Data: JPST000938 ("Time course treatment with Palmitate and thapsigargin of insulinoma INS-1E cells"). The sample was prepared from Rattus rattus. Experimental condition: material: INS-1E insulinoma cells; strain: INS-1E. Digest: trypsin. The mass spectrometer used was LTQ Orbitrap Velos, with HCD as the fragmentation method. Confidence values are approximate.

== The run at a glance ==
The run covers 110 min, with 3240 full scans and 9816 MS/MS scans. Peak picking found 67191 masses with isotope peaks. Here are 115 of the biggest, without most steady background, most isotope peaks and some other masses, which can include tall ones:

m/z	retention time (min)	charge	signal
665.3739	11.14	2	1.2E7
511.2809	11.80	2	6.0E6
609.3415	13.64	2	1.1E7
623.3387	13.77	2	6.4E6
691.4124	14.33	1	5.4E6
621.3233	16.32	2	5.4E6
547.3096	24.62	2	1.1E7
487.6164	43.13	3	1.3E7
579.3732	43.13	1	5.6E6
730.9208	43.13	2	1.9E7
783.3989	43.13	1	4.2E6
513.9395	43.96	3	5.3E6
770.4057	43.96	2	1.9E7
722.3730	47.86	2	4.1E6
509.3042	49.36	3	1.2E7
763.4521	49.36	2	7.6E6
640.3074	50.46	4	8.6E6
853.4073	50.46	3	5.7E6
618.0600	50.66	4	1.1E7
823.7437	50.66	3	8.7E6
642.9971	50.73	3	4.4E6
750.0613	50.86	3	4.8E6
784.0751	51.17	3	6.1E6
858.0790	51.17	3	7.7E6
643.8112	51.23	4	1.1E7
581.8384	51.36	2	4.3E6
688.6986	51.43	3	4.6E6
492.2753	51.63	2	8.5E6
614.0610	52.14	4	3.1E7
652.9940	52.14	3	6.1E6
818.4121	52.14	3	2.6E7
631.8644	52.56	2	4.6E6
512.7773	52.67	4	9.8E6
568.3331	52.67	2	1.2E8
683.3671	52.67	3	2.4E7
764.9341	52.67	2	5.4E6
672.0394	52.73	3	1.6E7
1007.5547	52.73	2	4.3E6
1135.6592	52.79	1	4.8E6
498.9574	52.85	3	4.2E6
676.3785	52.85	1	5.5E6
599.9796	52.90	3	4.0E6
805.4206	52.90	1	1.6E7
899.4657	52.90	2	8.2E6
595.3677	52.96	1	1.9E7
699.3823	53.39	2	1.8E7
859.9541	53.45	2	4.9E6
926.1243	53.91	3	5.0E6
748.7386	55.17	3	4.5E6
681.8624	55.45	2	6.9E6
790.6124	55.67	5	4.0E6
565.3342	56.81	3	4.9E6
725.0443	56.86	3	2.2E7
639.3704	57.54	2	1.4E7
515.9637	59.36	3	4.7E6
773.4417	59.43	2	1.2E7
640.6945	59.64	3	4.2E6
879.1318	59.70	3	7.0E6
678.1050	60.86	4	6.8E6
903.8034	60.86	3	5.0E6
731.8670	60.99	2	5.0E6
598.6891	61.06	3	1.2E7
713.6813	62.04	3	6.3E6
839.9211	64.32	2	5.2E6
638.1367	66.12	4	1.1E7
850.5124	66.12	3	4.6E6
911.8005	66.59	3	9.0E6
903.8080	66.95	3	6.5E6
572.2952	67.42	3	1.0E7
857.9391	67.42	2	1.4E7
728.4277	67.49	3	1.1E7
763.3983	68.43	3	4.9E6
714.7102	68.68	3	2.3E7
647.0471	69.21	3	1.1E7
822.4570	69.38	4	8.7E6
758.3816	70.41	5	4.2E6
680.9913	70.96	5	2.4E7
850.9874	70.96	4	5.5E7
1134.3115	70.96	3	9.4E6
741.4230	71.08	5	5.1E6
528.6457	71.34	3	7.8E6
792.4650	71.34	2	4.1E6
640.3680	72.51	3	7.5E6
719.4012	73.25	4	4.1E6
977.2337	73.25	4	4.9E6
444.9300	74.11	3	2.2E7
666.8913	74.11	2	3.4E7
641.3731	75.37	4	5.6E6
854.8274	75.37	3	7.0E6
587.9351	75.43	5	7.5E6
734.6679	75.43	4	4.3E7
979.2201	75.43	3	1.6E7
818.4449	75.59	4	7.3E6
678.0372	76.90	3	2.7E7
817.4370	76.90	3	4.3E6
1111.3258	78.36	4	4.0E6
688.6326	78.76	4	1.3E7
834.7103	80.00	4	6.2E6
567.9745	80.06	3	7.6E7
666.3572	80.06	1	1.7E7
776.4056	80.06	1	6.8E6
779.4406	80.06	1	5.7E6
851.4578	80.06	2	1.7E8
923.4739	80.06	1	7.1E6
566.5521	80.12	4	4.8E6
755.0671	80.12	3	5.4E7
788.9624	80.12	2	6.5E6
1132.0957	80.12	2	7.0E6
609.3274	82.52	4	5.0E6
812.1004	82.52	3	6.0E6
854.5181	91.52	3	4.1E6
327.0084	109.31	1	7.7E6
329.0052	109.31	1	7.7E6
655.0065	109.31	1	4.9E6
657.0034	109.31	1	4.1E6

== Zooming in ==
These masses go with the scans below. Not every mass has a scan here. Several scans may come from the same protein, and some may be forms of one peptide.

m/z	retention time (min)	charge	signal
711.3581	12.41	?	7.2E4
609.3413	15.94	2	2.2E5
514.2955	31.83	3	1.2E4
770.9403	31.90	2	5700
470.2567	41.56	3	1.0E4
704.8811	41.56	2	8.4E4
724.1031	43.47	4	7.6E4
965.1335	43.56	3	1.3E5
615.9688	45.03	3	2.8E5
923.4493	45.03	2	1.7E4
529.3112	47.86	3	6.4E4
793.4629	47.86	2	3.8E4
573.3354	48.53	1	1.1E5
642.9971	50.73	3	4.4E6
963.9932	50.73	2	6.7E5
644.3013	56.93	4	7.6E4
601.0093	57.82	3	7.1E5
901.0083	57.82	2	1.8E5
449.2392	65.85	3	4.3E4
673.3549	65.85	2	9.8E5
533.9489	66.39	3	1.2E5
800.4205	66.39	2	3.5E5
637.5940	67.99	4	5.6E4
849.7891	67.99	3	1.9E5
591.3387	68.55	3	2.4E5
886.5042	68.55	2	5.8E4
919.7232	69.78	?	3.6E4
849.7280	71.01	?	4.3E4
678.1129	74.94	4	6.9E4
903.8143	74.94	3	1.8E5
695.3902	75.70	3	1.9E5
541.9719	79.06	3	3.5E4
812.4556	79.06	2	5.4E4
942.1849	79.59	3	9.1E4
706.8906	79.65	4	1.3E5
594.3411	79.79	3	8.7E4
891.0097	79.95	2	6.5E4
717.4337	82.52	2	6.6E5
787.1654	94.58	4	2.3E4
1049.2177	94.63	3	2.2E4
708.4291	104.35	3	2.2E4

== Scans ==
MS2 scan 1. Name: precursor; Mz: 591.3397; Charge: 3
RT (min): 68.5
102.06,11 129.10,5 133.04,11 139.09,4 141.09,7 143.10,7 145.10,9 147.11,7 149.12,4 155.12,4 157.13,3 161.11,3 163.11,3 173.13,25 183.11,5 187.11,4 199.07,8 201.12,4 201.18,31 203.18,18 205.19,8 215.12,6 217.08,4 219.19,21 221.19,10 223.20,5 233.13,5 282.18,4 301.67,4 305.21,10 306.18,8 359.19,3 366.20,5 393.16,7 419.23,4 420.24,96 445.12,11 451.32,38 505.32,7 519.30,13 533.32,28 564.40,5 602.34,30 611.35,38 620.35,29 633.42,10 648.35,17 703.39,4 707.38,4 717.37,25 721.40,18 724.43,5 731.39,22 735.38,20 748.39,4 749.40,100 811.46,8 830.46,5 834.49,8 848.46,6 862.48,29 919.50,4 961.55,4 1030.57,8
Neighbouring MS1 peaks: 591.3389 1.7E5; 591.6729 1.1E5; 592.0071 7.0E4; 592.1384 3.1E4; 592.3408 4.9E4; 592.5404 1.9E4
Putative peptide: [iTRAQ8plex]-DLSELVSIC[Carbamidomethyl]K[iTRAQ8plex]
Reliability: 99%
What each peak is: 102.06 is Imm-E; 133.04 is Imm-C(cam); 173.13 is internal LS-CO; 183.11 is internal LS-H2O; 187.11 is internal VS; 199.07 is internal SE-H2O; 201.12 is internal LS; 217.08 is internal SE; 305.21 is tag ion; 306.18 is y2^2+; 420.24 is b1; 451.32 is y1; 505.32 is a2; 533.32 is b2; 602.34 is b3-H2O; 611.35 is y2; 620.35 is b3; 721.40 is a4; 724.43 is y3; 731.39 is b4-H2O; 749.40 is b4; 811.46 is y4; 834.49 is a5; 862.48 is b5; 961.55 is b6; 1030.57 is b7-H2O

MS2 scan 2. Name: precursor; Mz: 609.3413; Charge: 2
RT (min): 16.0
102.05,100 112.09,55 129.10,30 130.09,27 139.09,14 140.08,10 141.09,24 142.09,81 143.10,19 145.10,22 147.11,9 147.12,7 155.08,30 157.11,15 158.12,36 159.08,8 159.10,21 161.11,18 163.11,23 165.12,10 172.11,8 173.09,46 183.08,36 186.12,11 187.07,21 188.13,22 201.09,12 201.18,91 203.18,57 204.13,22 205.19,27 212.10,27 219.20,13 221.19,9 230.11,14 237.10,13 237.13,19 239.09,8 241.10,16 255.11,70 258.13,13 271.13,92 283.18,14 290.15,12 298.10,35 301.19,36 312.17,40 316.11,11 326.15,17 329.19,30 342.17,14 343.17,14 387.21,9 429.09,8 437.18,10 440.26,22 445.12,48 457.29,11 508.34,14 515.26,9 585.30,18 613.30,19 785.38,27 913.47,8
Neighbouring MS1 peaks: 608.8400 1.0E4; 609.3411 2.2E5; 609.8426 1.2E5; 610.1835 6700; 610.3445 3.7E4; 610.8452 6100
Putative peptide: [Acetyl]-VEADRPGK[iTRAQ8plex]
Reliability: 90%
What each peak is: 102.05 is Imm-E; 112.09 is Imm-R-NH3; 142.09 is b1; 271.13 is b2; 342.17 is b3; 508.34 is y2; 585.30 is a5; 613.30 is b5

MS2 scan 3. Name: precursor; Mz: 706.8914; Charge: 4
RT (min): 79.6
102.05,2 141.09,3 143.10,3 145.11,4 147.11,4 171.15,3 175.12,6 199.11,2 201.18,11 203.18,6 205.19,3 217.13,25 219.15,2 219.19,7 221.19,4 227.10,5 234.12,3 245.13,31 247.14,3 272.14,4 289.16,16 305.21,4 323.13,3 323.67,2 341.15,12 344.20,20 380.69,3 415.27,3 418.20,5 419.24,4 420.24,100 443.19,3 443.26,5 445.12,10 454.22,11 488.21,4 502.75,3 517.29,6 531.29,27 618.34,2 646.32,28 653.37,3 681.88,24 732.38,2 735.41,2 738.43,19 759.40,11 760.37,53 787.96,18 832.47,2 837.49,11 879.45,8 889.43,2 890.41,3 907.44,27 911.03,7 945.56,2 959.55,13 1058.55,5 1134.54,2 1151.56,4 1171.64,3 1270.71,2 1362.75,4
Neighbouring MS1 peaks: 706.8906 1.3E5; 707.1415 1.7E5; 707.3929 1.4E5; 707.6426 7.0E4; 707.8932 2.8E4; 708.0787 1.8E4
Putative peptide: [iTRAQ8plex]-DPENFPFVVLGNK[iTRAQ8plex]IDLENR
Reliability: 99%
What each peak is: 102.05 is Imm-E; 175.12 is y1; 199.11 is internal PE-CO; 217.13 is internal FP-CO; 219.15 is internal FV-CO; 227.10 is internal PE; 245.13 is internal FP; 247.14 is internal FV; 272.14 is y2-NH3; 289.16 is y2; 305.21 is tag ion; 323.13 is internal PEN-H2O; 341.15 is internal PEN; 344.20 is internal PFV; 418.20 is y3; 420.24 is b1; 443.26 is internal PFVV; 488.21 is internal PENF; 517.29 is b2; 531.29 is y4; 618.34 is a3; 653.37 is y8^2+; 681.88 is y9^2+; 732.38 is a4; 738.43 is y10^2+; 759.40 is y6; 760.37 is b4; 787.96 is y11^2+; 837.49 is y12^2+; 879.45 is a5; 889.43 is b5-H2O; 890.41 is b5-NH3; 907.44 is b5; 911.03 is y13^2+; 959.55 is y14^2+; 1134.54 is b7-NH3; 1151.56 is b7; 1362.75 is y9

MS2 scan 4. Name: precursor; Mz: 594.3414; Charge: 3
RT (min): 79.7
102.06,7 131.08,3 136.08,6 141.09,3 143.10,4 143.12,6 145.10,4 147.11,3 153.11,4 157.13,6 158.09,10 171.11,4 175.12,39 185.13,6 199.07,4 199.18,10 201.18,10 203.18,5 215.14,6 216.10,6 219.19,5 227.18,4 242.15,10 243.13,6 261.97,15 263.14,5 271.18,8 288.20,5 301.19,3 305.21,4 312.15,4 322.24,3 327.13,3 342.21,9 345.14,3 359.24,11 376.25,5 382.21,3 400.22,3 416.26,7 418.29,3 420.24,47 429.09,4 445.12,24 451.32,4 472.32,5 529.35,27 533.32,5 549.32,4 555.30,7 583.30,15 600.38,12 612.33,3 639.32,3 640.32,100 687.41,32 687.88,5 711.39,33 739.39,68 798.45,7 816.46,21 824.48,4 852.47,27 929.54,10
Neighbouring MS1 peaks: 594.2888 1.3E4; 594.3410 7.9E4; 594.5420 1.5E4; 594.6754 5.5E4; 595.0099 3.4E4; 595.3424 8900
Putative peptide: [iTRAQ8plex]-DYGVLLESAGIALR
Reliability: 99%
What each peak is: 102.06 is Imm-E; 136.08 is Imm-Y; 143.12 is internal GI-CO; 157.13 is internal IA-CO; 158.09 is y1-NH3; 171.11 is internal GI; 175.12 is y1; 185.13 is internal IA; 199.18 is internal LL-CO; 215.14 is internal LE-CO; 216.10 is internal SAG; 227.18 is internal LL; 242.15 is internal AGI; 243.13 is internal LE; 271.18 is y2-NH3; 288.20 is y2; 305.21 is tag ion; 342.21 is y3-NH3; 345.14 is internal ESAG; 359.24 is y3; 400.22 is y8-NH3^2+; 420.24 is b1; 472.32 is y4; 529.35 is y5; 555.30 is a2; 583.30 is b2; 600.38 is y6; 612.33 is a3; 640.32 is b3; 687.41 is y7; 711.39 is a4; 739.39 is b4; 798.45 is y8-H2O; 816.46 is y8; 824.48 is a5; 852.47 is b5; 929.54 is y9

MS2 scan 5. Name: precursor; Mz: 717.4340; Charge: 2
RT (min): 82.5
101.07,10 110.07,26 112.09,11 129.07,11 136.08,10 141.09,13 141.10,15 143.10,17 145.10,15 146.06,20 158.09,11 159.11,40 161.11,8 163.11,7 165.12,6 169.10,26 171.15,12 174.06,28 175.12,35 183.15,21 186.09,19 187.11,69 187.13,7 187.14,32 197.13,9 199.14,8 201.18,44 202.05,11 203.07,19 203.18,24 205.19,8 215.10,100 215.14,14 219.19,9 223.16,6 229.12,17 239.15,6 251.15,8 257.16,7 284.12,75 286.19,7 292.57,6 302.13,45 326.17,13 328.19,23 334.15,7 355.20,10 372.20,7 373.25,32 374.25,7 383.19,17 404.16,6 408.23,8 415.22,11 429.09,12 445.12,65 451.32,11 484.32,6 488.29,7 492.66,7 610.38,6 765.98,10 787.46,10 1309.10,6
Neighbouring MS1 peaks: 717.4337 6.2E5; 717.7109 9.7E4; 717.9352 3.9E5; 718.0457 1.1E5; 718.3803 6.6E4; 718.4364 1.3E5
Putative peptide: none found

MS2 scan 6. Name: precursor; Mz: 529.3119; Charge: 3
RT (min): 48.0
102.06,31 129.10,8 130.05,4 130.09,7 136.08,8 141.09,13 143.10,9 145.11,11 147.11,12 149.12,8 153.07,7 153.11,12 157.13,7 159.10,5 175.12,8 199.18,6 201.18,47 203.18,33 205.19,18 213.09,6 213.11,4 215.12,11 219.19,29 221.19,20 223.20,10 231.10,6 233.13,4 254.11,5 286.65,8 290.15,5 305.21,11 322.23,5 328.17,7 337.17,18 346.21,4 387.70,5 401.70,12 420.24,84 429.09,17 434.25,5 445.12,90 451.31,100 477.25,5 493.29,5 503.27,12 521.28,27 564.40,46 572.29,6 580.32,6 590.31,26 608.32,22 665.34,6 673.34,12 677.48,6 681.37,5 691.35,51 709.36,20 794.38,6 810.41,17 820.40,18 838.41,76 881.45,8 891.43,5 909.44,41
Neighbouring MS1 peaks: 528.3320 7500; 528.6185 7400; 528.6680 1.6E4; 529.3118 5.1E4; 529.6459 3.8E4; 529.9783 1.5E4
Putative peptide: [iTRAQ8plex]-DTSTEALLK[iTRAQ8plex]
Reliability: 98%
What each peak is: 102.06 is Imm-E; 213.09 is internal TE-H2O; 231.10 is internal TE; 305.21 is tag ion; 420.24 is b1; 451.31 is y1; 493.29 is a2; 503.27 is b2-H2O; 521.28 is b2; 564.40 is y2; 580.32 is a3; 590.31 is b3-H2O; 608.32 is b3; 677.48 is y3; 681.37 is a4; 691.35 is b4-H2O; 709.36 is b4; 810.41 is a5; 820.40 is b5-H2O; 838.41 is b5; 881.45 is a6; 891.43 is b6-H2O; 909.44 is b6

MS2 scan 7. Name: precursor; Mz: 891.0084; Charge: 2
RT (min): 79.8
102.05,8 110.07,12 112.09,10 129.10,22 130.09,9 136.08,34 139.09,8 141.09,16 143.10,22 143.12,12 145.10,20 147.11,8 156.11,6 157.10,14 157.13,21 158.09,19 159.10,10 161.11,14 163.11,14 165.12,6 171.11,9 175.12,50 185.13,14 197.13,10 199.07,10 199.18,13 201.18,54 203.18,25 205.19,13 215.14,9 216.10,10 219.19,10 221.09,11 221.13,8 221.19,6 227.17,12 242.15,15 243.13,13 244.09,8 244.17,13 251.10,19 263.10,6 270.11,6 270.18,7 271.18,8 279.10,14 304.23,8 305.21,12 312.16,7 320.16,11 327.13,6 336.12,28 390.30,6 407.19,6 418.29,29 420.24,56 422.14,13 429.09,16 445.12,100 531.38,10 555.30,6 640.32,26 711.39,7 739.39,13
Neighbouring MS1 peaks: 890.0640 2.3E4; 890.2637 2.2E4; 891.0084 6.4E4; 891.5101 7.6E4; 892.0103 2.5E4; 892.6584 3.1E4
Same neutral mass as scan 4, at another charge and at about the same time. Recurring here: scan 4's b1, b3, b4 and y1.
Putative peptide: [iTRAQ8plex]-DYGVLLESAGIALR
Reliability: 90%
What each peak is: 102.05 is Imm-E; 112.09 is Imm-R-NH3; 136.08 is Imm-Y; 158.09 is y1-NH3; 175.12 is y1; 216.10 is internal SAG; 242.15 is internal AGI; 270.18 is internal GVL; 271.18 is y2-NH3; 305.21 is tag ion; 320.16 is internal YGV; 420.24 is b1; 555.30 is a2; 640.32 is b3; 711.39 is a4; 739.39 is b4

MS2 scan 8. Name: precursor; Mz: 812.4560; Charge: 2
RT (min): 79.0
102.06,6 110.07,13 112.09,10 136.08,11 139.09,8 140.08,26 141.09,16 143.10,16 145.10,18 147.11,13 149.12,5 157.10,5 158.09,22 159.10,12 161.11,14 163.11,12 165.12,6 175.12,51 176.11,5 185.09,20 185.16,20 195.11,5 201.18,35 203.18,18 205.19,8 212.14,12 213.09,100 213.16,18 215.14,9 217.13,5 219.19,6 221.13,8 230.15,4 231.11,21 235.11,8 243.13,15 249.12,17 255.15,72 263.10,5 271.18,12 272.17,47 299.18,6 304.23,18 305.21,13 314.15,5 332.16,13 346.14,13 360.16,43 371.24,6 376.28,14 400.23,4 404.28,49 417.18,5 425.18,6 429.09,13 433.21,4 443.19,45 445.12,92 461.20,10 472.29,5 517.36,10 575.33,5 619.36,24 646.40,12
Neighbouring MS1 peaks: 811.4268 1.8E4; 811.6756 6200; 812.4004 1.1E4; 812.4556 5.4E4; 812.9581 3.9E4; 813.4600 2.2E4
Putative peptide: [iTRAQ8plex]-VLEFPDFTVPR
Reliability: 99%
What each peak is: 102.06 is Imm-E; 112.09 is Imm-R-NH3; 158.09 is y1-NH3; 175.12 is y1; 255.15 is y2-NH3; 272.17 is y2; 305.21 is tag ion; 360.16 is internal FPD; 371.24 is y3; 376.28 is a1; 404.28 is b1; 461.20 is internal PDFT; 472.29 is y4; 517.36 is b2; 619.36 is y5; 646.40 is b3

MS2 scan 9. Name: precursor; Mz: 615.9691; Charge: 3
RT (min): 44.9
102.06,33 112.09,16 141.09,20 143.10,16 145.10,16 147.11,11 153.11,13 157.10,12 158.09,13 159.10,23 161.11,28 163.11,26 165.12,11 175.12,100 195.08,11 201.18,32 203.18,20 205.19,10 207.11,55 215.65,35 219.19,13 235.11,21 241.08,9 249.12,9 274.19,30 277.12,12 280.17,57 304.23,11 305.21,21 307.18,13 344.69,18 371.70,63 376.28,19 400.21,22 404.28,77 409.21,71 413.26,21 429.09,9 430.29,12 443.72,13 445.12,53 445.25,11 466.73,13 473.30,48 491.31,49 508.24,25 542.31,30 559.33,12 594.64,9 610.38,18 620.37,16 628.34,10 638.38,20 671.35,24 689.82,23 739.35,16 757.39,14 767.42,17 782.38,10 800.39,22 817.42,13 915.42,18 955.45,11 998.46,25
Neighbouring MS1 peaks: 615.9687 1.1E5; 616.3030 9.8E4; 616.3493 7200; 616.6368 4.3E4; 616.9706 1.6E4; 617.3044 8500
Putative peptide: [iTRAQ8plex]-VSFEM[Oxidation]DEEERVR
Reliability: 99%
What each peak is: 102.06 is Imm-E; 112.09 is Imm-R-NH3; 158.09 is y1-NH3; 175.12 is y1; 207.11 is internal SF-CO; 215.65 is y3^2+; 235.11 is internal SF; 249.12 is internal FE-CO; 274.19 is y2; 277.12 is internal FE; 280.17 is y4^2+; 305.21 is tag ion; 344.69 is y5^2+; 376.28 is a1; 400.21 is y6-H2O^2+; 404.28 is b1; 409.21 is y6^2+; 413.26 is y3-NH3; 430.29 is y3; 466.73 is y7^2+; 473.30 is b2-H2O; 491.31 is b2; 542.31 is y4-NH3; 559.33 is y4; 594.64 is precursor-CH4SO^3+; 610.38 is a3; 620.37 is b3-H2O; 638.38 is b3; 671.35 is y5-NH3; 767.42 is b4; 800.39 is y6-NH3; 817.42 is y6; 915.42 is y7-NH3

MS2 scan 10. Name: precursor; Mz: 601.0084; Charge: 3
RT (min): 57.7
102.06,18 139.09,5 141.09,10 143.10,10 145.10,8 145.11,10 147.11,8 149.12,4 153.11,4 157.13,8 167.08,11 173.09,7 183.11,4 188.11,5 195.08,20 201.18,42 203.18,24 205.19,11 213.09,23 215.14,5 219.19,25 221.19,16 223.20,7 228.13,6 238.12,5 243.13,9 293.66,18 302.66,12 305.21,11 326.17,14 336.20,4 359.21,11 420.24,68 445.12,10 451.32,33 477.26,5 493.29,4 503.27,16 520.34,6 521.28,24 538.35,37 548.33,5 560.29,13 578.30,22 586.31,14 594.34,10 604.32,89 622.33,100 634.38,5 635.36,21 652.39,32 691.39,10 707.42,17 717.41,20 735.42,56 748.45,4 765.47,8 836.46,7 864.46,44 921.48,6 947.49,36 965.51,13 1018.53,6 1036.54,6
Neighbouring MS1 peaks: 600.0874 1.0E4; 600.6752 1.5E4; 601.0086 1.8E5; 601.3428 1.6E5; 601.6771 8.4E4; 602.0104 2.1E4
Putative peptide: [iTRAQ8plex]-DTTLETALNSK[iTRAQ8plex]
Reliability: 99%
What each peak is: 102.06 is Imm-E; 145.10 is internal TA-CO; 173.09 is internal TA; 215.14 is internal TL; 228.13 is internal LN; 243.13 is internal LE; 305.21 is tag ion; 420.24 is b1; 451.32 is y1; 493.29 is a2; 503.27 is b2-H2O; 520.34 is y2-H2O; 521.28 is b2; 538.35 is y2; 594.34 is a3; 604.32 is b3-H2O; 622.33 is b3; 634.38 is y3-H2O; 635.36 is y3-NH3; 652.39 is y3; 691.39 is y10^2+; 707.42 is a4; 717.41 is b4-H2O; 735.42 is b4; 748.45 is y4-NH3; 765.47 is y4; 836.46 is a5; 864.46 is b5; 947.49 is b6-H2O; 965.51 is b6; 1018.53 is b7-H2O; 1036.54 is b7

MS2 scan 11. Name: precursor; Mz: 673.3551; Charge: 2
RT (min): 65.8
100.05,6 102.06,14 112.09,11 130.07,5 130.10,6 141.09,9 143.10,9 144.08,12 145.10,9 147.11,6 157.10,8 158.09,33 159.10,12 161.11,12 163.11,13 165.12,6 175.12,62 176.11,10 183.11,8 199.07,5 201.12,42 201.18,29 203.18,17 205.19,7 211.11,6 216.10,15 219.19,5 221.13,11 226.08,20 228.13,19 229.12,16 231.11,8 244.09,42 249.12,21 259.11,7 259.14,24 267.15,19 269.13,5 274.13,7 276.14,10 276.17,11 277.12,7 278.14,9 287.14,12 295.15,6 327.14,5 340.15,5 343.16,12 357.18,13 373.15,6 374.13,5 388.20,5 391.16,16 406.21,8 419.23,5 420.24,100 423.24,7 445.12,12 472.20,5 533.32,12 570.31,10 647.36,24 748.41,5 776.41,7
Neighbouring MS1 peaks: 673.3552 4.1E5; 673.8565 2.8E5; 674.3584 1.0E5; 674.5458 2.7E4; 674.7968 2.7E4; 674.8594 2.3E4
Putative peptide: [iTRAQ8plex]-DINEFFTR
Reliability: 99%
What each peak is: 102.06 is Imm-E; 112.09 is Imm-R-NH3; 158.09 is y1-NH3; 175.12 is y1; 259.14 is y2-NH3; 276.17 is y2; 357.18 is internal INE; 373.15 is internal NEF-H2O; 391.16 is internal NEF; 406.21 is y3-NH3; 420.24 is b1; 423.24 is y3; 533.32 is b2; 570.31 is y4; 647.36 is b3; 748.41 is a4; 776.41 is b4

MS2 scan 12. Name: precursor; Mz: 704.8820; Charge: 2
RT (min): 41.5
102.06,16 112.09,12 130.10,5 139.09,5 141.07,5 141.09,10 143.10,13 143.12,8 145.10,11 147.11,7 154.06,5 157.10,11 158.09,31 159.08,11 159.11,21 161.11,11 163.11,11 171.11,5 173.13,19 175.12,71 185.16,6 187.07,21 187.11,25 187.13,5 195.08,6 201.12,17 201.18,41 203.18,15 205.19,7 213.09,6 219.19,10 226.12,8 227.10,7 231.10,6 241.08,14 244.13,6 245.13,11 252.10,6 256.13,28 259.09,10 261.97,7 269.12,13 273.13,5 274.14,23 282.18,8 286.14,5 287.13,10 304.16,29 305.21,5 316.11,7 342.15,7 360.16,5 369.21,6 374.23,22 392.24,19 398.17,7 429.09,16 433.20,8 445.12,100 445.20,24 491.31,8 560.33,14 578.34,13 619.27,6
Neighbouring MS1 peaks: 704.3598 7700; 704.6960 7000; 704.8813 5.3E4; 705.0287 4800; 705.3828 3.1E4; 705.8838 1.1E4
Putative peptide: [iTRAQ8plex]-SVSLVGEEER
Reliability: 99%
What each peak is: 102.06 is Imm-E; 112.09 is Imm-R-NH3; 158.09 is y1-NH3; 175.12 is y1; 286.14 is internal VGE; 287.13 is y2-NH3; 304.16 is y2; 305.21 is tag ion; 316.11 is internal GEE; 392.24 is b1; 433.20 is y3; 491.31 is b2; 560.33 is b3-H2O; 578.34 is b3; 619.27 is y5

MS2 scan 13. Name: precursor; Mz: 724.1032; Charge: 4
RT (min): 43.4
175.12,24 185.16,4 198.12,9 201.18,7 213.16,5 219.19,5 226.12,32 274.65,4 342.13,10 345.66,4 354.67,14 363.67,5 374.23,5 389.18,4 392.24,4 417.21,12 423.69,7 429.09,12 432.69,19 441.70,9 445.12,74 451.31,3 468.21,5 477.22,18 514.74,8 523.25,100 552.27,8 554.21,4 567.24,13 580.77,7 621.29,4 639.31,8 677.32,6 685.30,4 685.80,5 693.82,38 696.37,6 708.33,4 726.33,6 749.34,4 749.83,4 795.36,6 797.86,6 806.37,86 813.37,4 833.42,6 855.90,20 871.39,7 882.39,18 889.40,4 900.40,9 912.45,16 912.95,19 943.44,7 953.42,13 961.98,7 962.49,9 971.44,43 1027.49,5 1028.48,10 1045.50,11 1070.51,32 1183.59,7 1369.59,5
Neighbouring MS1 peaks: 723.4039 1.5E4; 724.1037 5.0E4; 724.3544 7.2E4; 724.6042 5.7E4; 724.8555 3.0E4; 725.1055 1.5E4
Putative peptide: [iTRAQ8plex]-SC[Carbamidomethyl]SSSSAVIVPQPEDPDRANTSER
Reliability: 99%
What each peak is: 175.12 is y1; 185.16 is internal VI-CO; 198.12 is internal PQ-CO; 213.16 is internal VI; 226.12 is internal PQ; 342.13 is internal PED; 392.24 is b1; 417.21 is y7^2+; 514.74 is y9-NH3^2+; 523.25 is y9^2+; 552.27 is b2; 554.21 is internal PEDPD; 567.24 is internal PQPED; 580.77 is y10^2+; 621.29 is b3-H2O; 639.31 is b3; 677.32 is y6; 685.30 is y12-NH3^2+; 685.80 is y12-NH3^2+ M+1; 693.82 is y12^2+; 708.33 is b4-H2O; 726.33 is b4; 795.36 is b5-H2O; 797.86 is y14-NH3^2+; 806.37 is y14^2+; 813.37 is b5; 833.42 is y7; 855.90 is y15^2+; 882.39 is b6-H2O; 900.40 is b6; 912.45 is y16^2+; 912.95 is y16^2+ M+1; 943.44 is a7; 953.42 is b7-H2O; 961.98 is y17^2+; 962.49 is y17^2+ M+1; 971.44 is b7; 1027.49 is y9-H2O; 1028.48 is y9-NH3; 1045.50 is y9; 1070.51 is b8; 1183.59 is b9; 1369.59 is y12-NH3

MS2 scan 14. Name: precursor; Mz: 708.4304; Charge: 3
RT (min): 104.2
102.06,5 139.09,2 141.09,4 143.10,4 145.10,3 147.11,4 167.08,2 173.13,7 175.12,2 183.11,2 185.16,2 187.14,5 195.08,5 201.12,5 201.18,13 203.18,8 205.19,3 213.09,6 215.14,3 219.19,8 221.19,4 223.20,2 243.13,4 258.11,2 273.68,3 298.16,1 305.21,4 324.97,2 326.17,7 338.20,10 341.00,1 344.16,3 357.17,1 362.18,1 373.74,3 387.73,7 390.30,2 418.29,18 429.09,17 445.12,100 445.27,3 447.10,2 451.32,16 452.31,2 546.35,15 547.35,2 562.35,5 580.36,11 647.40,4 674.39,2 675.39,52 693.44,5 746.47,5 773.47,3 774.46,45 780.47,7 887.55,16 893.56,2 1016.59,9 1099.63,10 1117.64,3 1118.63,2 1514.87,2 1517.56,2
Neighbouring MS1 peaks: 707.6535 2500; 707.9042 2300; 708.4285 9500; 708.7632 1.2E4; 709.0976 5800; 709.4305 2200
Putative peptide: [iTRAQ8plex]-LQEVIETLLSLEK[iTRAQ8plex]
Reliability: 99%
What each peak is: 102.06 is Imm-E; 173.13 is internal LS-CO; 183.11 is internal LS-H2O; 187.14 is internal TL-CO; 201.12 is internal LS; 215.14 is internal TL; 243.13 is internal IE; 258.11 is internal QE; 305.21 is tag ion; 357.17 is internal QEV; 390.30 is a1; 418.29 is b1; 451.32 is y1; 452.31 is y1 M+1; 546.35 is b2; 547.35 is b2 M+1; 562.35 is y2-H2O; 580.36 is y2; 647.40 is a3; 675.39 is b3; 693.44 is y3; 746.47 is a4; 774.46 is b4; 780.47 is y4; 887.55 is b5; 893.56 is y5; 1016.59 is b6; 1099.63 is b7-H2O; 1117.64 is b7; 1118.63 is b7 M+1

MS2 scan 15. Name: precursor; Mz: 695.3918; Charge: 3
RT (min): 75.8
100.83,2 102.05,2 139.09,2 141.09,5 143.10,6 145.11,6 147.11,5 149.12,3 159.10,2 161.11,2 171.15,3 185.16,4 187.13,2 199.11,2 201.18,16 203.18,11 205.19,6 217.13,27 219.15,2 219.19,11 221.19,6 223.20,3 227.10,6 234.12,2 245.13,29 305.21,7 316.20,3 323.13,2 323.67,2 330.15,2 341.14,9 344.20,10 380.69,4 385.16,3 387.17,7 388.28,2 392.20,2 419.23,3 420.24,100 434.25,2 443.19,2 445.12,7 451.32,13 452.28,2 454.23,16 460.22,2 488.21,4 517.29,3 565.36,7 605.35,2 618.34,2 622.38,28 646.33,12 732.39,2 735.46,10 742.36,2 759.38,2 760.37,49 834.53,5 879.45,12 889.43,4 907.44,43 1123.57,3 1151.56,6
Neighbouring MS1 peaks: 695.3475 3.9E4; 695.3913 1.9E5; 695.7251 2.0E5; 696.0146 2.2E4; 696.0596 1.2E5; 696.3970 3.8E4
Relative to scan 3, the neutral mass is about 740.38 Da lighter. The peaks in common include that scan's b1, b2, b4, b5 and b7. Moved by the same mass: that scan's y9 to 622.38 (y3 here).
Putative peptide: [iTRAQ8plex]-DPENFPFVVLGNK[iTRAQ8plex]
Reliability: 99%
What each peak is: 102.05 is Imm-E; 199.11 is internal PE-CO; 217.13 is internal FP-CO; 227.10 is internal PE; 245.13 is internal FP; 305.21 is tag ion; 323.13 is internal PEN-H2O; 341.14 is internal PEN; 344.20 is internal PFV; 392.20 is internal FPF; 420.24 is b1; 451.32 is y1; 488.21 is internal PENF; 517.29 is b2; 565.36 is y2; 605.35 is y3-NH3; 618.34 is a3; 622.38 is y3; 646.33 is b3; 732.39 is a4; 735.46 is y4; 742.36 is b4-H2O; 760.37 is b4; 834.53 is y5; 879.45 is a5; 889.43 is b5-H2O; 907.44 is b5; 1123.57 is a7; 1151.56 is b7

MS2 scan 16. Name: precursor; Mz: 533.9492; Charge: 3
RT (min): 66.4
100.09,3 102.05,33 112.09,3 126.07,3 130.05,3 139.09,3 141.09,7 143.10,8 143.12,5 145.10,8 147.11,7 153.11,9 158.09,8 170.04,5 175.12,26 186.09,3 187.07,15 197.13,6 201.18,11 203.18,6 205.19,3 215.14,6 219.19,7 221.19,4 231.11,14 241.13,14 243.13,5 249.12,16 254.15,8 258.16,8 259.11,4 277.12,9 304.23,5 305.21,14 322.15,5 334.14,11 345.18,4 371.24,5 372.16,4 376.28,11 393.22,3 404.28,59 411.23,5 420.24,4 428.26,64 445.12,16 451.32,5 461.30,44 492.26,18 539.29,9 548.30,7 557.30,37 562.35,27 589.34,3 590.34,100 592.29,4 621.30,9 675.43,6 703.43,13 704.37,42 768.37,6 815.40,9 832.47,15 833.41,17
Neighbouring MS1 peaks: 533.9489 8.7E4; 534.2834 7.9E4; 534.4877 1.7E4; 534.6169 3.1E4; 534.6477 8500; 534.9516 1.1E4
Putative peptide: [iTRAQ8plex]-VGEIEFEGLM[Oxidation]R
Reliability: 99%
What each peak is: 102.05 is Imm-E; 112.09 is Imm-R-NH3; 158.09 is y1-NH3; 175.12 is y1; 187.07 is internal GE; 215.14 is internal EI-CO; 243.13 is internal EI; 249.12 is internal EF-CO; 258.16 is y2-CH4SO; 259.11 is internal EF-H2O; 277.12 is internal EF; 305.21 is tag ion; 322.15 is y2; 334.14 is internal FEG; 371.24 is y3-CH4SO; 376.28 is a1; 404.28 is b1; 428.26 is y4-CH4SO; 461.30 is b2; 492.26 is y4; 557.30 is y5-CH4SO; 562.35 is a3; 590.34 is b3; 621.30 is y5; 675.43 is a4; 703.43 is b4; 704.37 is y6-CH4SO; 768.37 is y6; 832.47 is b5; 833.41 is y7-CH4SO

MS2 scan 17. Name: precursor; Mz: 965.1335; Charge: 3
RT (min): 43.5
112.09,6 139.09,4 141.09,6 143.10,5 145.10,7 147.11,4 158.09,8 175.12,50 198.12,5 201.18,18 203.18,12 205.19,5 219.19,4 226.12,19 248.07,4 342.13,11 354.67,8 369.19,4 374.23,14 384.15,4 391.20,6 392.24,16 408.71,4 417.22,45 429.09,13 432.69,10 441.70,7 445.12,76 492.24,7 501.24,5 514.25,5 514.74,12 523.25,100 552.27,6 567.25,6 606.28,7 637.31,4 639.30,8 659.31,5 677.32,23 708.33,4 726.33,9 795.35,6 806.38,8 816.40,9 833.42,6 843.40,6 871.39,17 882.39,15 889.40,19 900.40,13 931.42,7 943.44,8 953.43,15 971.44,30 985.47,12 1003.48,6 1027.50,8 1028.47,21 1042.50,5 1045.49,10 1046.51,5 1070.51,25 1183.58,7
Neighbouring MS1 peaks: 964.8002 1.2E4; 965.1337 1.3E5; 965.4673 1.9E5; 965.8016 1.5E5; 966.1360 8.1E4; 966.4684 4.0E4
Same neutral mass as scan 13, at another charge and at about the same time. Recurring here: that scan's b9, y1, y6, y7, y7^2+, y9, y9^2+ and y14^2+.
Putative peptide: [iTRAQ8plex]-SC[Carbamidomethyl]SSSSAVIVPQPEDPDRANTSER
Reliability: 99%
What each peak is: 112.09 is Imm-R-NH3; 158.09 is y1-NH3; 175.12 is y1; 198.12 is internal PQ-CO; 226.12 is internal PQ; 248.07 is internal C[Carbamidomethyl]S; 342.13 is internal PED; 369.19 is internal PDR; 391.20 is y3; 392.24 is b1; 408.71 is y7-NH3^2+; 417.22 is y7^2+; 492.24 is y4; 514.25 is y9-H2O^2+; 514.74 is y9-NH3^2+; 523.25 is y9^2+; 552.27 is b2; 567.25 is internal PQPED; 606.28 is y5; 639.30 is b3; 659.31 is y6-H2O; 677.32 is y6; 708.33 is b4-H2O; 726.33 is b4; 795.35 is b5-H2O; 806.38 is y14^2+; 816.40 is y7-NH3; 833.42 is y7; 882.39 is b6-H2O; 900.40 is b6; 931.42 is y8-NH3; 943.44 is a7; 953.43 is b7-H2O; 971.44 is b7; 1027.50 is y9-H2O; 1028.47 is y9-NH3; 1042.50 is a8; 1045.49 is y9; 1046.51 is y9 M+1; 1070.51 is b8; 1183.58 is b9

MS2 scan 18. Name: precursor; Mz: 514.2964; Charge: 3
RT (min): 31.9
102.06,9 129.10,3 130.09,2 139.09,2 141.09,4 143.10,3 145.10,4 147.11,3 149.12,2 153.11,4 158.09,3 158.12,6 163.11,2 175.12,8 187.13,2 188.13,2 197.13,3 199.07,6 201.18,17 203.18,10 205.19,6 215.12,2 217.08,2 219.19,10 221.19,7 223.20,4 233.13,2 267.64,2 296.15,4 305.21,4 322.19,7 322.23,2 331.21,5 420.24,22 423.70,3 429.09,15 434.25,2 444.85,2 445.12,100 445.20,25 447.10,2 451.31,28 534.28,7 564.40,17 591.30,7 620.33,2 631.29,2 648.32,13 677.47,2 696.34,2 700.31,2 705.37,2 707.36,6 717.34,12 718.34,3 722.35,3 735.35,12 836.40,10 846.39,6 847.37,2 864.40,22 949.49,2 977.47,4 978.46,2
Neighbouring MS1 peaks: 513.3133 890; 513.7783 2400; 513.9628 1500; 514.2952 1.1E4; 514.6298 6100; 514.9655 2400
Putative peptide: [iTRAQ8plex]-DNGGSEILK[iTRAQ8plex]
Reliability: 99%
What each peak is: 102.06 is Imm-E; 305.21 is tag ion; 420.24 is b1; 451.31 is y1; 534.28 is b2; 564.40 is y2; 591.30 is b3; 620.33 is a4; 631.29 is b4-NH3; 648.32 is b4; 707.36 is a5; 717.34 is b5-H2O; 718.34 is b5-H2O M+1; 735.35 is b5; 836.40 is a6; 846.39 is b6-H2O; 847.37 is b6-NH3; 864.40 is b6; 949.49 is a7; 977.47 is b7; 978.46 is b7 M+1

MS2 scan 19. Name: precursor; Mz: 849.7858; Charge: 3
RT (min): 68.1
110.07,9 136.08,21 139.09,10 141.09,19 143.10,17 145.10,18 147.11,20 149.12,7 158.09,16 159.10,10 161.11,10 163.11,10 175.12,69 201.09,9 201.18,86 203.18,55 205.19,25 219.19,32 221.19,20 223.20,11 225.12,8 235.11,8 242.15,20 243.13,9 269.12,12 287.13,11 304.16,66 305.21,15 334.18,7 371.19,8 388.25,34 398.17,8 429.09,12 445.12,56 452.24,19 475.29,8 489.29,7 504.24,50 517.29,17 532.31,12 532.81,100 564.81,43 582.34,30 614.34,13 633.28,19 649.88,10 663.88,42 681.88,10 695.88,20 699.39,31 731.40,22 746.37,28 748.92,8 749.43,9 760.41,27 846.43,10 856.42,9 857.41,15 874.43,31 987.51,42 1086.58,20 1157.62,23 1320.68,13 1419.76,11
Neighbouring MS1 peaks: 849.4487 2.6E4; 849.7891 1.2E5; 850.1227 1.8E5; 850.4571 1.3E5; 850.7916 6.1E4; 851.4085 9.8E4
Putative peptide: [iTRAQ8plex]-M[Oxidation]EK[iTRAQ8plex]DVYAVLQLEAEER
Reliability: 99%
What each peak is: 136.08 is Imm-Y; 158.09 is y1-NH3; 175.12 is y1; 287.13 is y2-NH3; 304.16 is y2; 305.21 is tag ion; 334.18 is internal VYA; 371.19 is internal QLE; 452.24 is b1; 504.24 is y4; 517.29 is b2-CH4SO; 564.81 is b4^2+; 614.34 is b5^2+; 633.28 is y5; 695.88 is b6^2+; 731.40 is b7^2+; 746.37 is y6; 856.42 is y7-H2O; 857.41 is y7-NH3; 874.43 is y7; 987.51 is y8; 1086.58 is y9; 1157.62 is y10; 1320.68 is y11; 1419.76 is y12

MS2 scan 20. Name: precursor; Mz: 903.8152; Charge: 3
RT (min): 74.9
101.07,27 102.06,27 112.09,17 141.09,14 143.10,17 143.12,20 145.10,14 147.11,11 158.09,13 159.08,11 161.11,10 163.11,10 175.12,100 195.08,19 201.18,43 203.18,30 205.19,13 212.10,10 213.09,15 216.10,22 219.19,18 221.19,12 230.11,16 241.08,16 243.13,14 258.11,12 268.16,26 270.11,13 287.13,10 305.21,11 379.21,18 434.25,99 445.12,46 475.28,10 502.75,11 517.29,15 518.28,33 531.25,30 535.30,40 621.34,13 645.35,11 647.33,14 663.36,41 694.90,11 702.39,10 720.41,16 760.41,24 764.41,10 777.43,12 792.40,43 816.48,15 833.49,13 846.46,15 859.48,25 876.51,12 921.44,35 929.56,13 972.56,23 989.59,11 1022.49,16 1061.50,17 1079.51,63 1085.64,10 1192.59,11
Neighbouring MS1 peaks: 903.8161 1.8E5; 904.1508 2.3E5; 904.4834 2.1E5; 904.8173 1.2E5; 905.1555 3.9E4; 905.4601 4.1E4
Putative peptide: [iTRAQ8plex]-ETQEETGIEASQLIVLEGFRR
Reliability: 99%
What each peak is: 101.07 is Imm-Q; 102.06 is Imm-E; 112.09 is Imm-R-NH3; 158.09 is y1-NH3; 159.08 is internal TG; 175.12 is y1; 212.10 is internal TQ-H2O; 216.10 is internal SQ; 230.11 is internal TQ; 243.13 is internal IE; 258.11 is internal QE; 268.16 is y4^2+; 287.13 is internal ASQ; 305.21 is tag ion; 434.25 is b1; 517.29 is b2-H2O; 518.28 is y4-NH3; 535.30 is b2; 645.35 is b3-H2O; 647.33 is y5-NH3; 663.36 is b3; 694.90 is y12^2+; 760.41 is y6-NH3; 764.41 is a4; 777.43 is y6; 792.40 is b4; 859.48 is y7-NH3; 876.51 is y7; 921.44 is b5; 972.56 is y8-NH3; 989.59 is y8; 1022.49 is b6; 1061.50 is b7-H2O; 1079.51 is b7; 1085.64 is y9-NH3; 1192.59 is b8

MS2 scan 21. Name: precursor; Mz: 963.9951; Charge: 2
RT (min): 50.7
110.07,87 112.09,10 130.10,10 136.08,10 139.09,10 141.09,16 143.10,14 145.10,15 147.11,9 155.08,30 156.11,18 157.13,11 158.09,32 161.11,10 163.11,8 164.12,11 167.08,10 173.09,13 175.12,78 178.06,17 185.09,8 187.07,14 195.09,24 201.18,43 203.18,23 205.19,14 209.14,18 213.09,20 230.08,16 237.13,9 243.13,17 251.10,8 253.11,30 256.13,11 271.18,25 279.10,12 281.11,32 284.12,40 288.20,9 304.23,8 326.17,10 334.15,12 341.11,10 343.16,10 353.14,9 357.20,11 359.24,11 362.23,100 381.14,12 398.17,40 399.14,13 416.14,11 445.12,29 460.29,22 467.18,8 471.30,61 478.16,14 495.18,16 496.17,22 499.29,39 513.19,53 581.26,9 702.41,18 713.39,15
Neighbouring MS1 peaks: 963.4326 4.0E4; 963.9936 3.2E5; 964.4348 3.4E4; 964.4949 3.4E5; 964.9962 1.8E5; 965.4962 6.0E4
Putative peptide: [iTRAQ8plex]-GHVDPGENDLETALR
Reliability: 99%
What each peak is: 110.07 is Imm-H; 112.09 is Imm-R-NH3; 158.09 is y1-NH3; 175.12 is y1; 271.18 is y2-NH3; 284.12 is internal PGE; 288.20 is y2; 343.16 is internal NDL; 359.24 is y3; 362.23 is b1; 398.17 is internal PGEN; 399.14 is internal DPGE; 416.14 is internal GEND; 460.29 is y4; 471.30 is a2; 499.29 is b2; 513.19 is internal PGEND; 702.41 is y6; 713.39 is b4

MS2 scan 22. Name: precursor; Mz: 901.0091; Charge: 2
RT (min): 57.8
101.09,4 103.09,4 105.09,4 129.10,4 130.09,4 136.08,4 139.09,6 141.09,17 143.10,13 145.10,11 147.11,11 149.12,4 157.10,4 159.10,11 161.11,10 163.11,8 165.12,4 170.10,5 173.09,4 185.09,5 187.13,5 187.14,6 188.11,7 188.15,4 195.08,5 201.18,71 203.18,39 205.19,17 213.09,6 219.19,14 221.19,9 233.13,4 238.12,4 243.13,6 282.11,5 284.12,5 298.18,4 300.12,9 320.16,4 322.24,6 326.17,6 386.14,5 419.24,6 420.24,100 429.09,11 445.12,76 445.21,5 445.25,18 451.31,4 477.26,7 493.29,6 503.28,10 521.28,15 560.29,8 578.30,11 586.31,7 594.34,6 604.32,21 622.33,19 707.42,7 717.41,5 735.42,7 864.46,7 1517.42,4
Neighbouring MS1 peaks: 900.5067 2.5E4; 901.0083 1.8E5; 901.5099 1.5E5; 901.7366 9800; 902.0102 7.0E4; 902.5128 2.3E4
Same neutral mass as scan 10, at another charge and at about the same time. Shared peaks include that scan's b1, b2, b3, b4, b5 and y1.
Putative peptide: [iTRAQ8plex]-DTTLETALNSK[iTRAQ8plex]
Reliability: 99%
What each peak is: 420.24 is b1; 451.31 is y1; 493.29 is a2; 503.28 is b2-H2O; 521.28 is b2; 594.34 is a3; 604.32 is b3-H2O; 622.33 is b3; 707.42 is a4; 717.41 is b4-H2O; 735.42 is b4; 864.46 is b5

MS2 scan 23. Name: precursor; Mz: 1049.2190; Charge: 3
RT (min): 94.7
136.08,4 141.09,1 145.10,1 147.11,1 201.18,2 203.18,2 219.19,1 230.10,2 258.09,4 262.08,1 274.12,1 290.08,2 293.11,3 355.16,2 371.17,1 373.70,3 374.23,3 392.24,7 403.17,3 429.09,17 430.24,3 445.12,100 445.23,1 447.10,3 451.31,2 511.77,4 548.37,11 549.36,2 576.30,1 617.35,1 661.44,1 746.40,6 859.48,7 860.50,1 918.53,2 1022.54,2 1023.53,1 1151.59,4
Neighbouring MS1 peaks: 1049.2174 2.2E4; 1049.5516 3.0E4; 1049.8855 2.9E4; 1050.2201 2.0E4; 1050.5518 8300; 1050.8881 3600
Putative peptide: [iTRAQ8plex]-SPQELYELTSLIC[Carbamidomethyl]ELM[Oxidation]PC[Carbamidomethyl]LPK[iTRAQ8plex]
Reliability: 99%
What each peak is: 136.08 is Imm-Y; 355.16 is internal PQE; 371.17 is internal PC[Carbamidomethyl]L; 392.24 is b1; 403.17 is internal IC[Carbamidomethyl]E; 451.31 is y1; 548.37 is y2; 549.36 is y2 M+1; 617.35 is b3; 661.44 is y3; 746.40 is b4; 859.48 is b5; 918.53 is y5; 1022.54 is b6; 1151.59 is b7

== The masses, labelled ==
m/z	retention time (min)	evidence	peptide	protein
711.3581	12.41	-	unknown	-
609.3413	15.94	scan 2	[Acetyl]-VEADRPGK[iTRAQ8plex]	Rbmx (or a close relative)
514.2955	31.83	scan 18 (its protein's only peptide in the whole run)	[iTRAQ8plex]-DNGGSEILK[iTRAQ8plex]	Fndc3b (rests on one peptide)
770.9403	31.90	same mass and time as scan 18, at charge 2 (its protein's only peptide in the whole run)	[iTRAQ8plex]-DNGGSEILK[iTRAQ8plex]	Fndc3b (rests on one peptide)
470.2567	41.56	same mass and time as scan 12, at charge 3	[iTRAQ8plex]-SVSLVGEEER	Ddx27
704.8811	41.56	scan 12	[iTRAQ8plex]-SVSLVGEEER	Ddx27
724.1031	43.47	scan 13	[iTRAQ8plex]-SC[Carbamidomethyl]SSSSAVIVPQPEDPDRANTSER	Trip12
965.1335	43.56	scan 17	[iTRAQ8plex]-SC[Carbamidomethyl]SSSSAVIVPQPEDPDRANTSER	Trip12
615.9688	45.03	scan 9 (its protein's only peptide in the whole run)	[iTRAQ8plex]-VSFEM[Oxidation]DEEERVR	Chchd6 (rests on one peptide)
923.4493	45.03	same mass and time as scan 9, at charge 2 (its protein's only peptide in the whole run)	[iTRAQ8plex]-VSFEM[Oxidation]DEEERVR	Chchd6 (rests on one peptide)
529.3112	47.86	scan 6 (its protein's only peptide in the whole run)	[iTRAQ8plex]-DTSTEALLK[iTRAQ8plex]	Gatad2a (rests on one peptide)
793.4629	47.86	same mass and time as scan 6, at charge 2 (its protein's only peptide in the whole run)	[iTRAQ8plex]-DTSTEALLK[iTRAQ8plex]	Gatad2a (rests on one peptide)
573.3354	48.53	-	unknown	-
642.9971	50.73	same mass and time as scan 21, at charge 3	[iTRAQ8plex]-GHVDPGENDLETALR	Nudt2
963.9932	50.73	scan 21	[iTRAQ8plex]-GHVDPGENDLETALR	Nudt2
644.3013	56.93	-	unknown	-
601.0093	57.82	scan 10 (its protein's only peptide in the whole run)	[iTRAQ8plex]-DTTLETALNSK[iTRAQ8plex]	Smarca2 (rests on one peptide)
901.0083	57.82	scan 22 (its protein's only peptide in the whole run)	[iTRAQ8plex]-DTTLETALNSK[iTRAQ8plex]	Smarca2 (rests on one peptide)
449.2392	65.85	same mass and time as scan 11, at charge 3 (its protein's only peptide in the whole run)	[iTRAQ8plex]-DINEFFTR	Qsox1 (rests on one peptide)
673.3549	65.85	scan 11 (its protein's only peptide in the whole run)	[iTRAQ8plex]-DINEFFTR	Qsox1 (rests on one peptide)
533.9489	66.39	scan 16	[iTRAQ8plex]-VGEIEFEGLM[Oxidation]R	Add3
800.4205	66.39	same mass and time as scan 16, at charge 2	[iTRAQ8plex]-VGEIEFEGLM[Oxidation]R	Add3
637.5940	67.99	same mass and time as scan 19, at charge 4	[iTRAQ8plex]-M[Oxidation]EK[iTRAQ8plex]DVYAVLQLEAEER	Ddx27
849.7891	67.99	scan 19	[iTRAQ8plex]-M[Oxidation]EK[iTRAQ8plex]DVYAVLQLEAEER	Ddx27
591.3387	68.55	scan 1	[iTRAQ8plex]-DLSELVSIC[Carbamidomethyl]K[iTRAQ8plex]	Plcl2
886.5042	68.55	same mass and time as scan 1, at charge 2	[iTRAQ8plex]-DLSELVSIC[Carbamidomethyl]K[iTRAQ8plex]	Plcl2
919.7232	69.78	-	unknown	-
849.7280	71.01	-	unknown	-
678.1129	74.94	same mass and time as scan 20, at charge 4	[iTRAQ8plex]-ETQEETGIEASQLIVLEGFRR	Nudt2
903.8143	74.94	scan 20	[iTRAQ8plex]-ETQEETGIEASQLIVLEGFRR	Nudt2
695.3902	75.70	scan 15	[iTRAQ8plex]-DPENFPFVVLGNK[iTRAQ8plex]	Rab7a
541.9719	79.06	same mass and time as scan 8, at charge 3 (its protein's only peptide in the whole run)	[iTRAQ8plex]-VLEFPDFTVPR	Prr14l (rests on one peptide)
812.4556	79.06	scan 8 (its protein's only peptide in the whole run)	[iTRAQ8plex]-VLEFPDFTVPR	Prr14l (rests on one peptide)
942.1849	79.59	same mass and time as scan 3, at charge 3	[iTRAQ8plex]-DPENFPFVVLGNK[iTRAQ8plex]IDLENR	Rab7a
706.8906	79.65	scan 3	[iTRAQ8plex]-DPENFPFVVLGNK[iTRAQ8plex]IDLENR	Rab7a
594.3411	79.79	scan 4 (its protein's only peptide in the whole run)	[iTRAQ8plex]-DYGVLLESAGIALR	Prdx3 (rests on one peptide)
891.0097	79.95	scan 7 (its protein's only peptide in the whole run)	[iTRAQ8plex]-DYGVLLESAGIALR	Prdx3 (rests on one peptide)
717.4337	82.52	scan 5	unknown	-
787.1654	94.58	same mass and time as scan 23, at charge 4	[iTRAQ8plex]-SPQELYELTSLIC[Carbamidomethyl]ELM[Oxidation]PC[Carbamidomethyl]LPK[iTRAQ8plex]	Trip12
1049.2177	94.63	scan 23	[iTRAQ8plex]-SPQELYELTSLIC[Carbamidomethyl]ELM[Oxidation]PC[Carbamidomethyl]LPK[iTRAQ8plex]	Trip12
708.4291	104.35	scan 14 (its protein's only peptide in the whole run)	[iTRAQ8plex]-LQEVIETLLSLEK[iTRAQ8plex]	Psmd12 (rests on one peptide)

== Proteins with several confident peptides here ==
- Scans 3 and 15: 2 peptides of Ras-related protein Rab-7a (Rab7a, P09527, Rattus norvegicus). These scans cover residues 114-132 of its 207 residues.
- Scans 12 and 19: 2 peptides of Probable ATP-dependent RNA helicase DDX27 (Ddx27, B1H269, Rattus norvegicus). These scans cover residues 529-538 and 572-587 of its 761 residues.
- Scans 13, 17 and 23: 2 peptides of E3 ubiquitin-protein ligase TRIP12 (Trip12, F1LP64, Rattus norvegicus). These scans cover residues 34-57 and 726-746 of its 2025 residues.
- Scans 20 and 21: 2 peptides of Bis(5'-nucleosyl)-tetraphosphatase [asymmetrical] (Nudt2, Q6PEC0, Rattus norvegicus). These scans cover residues 43-78 of its 147 residues.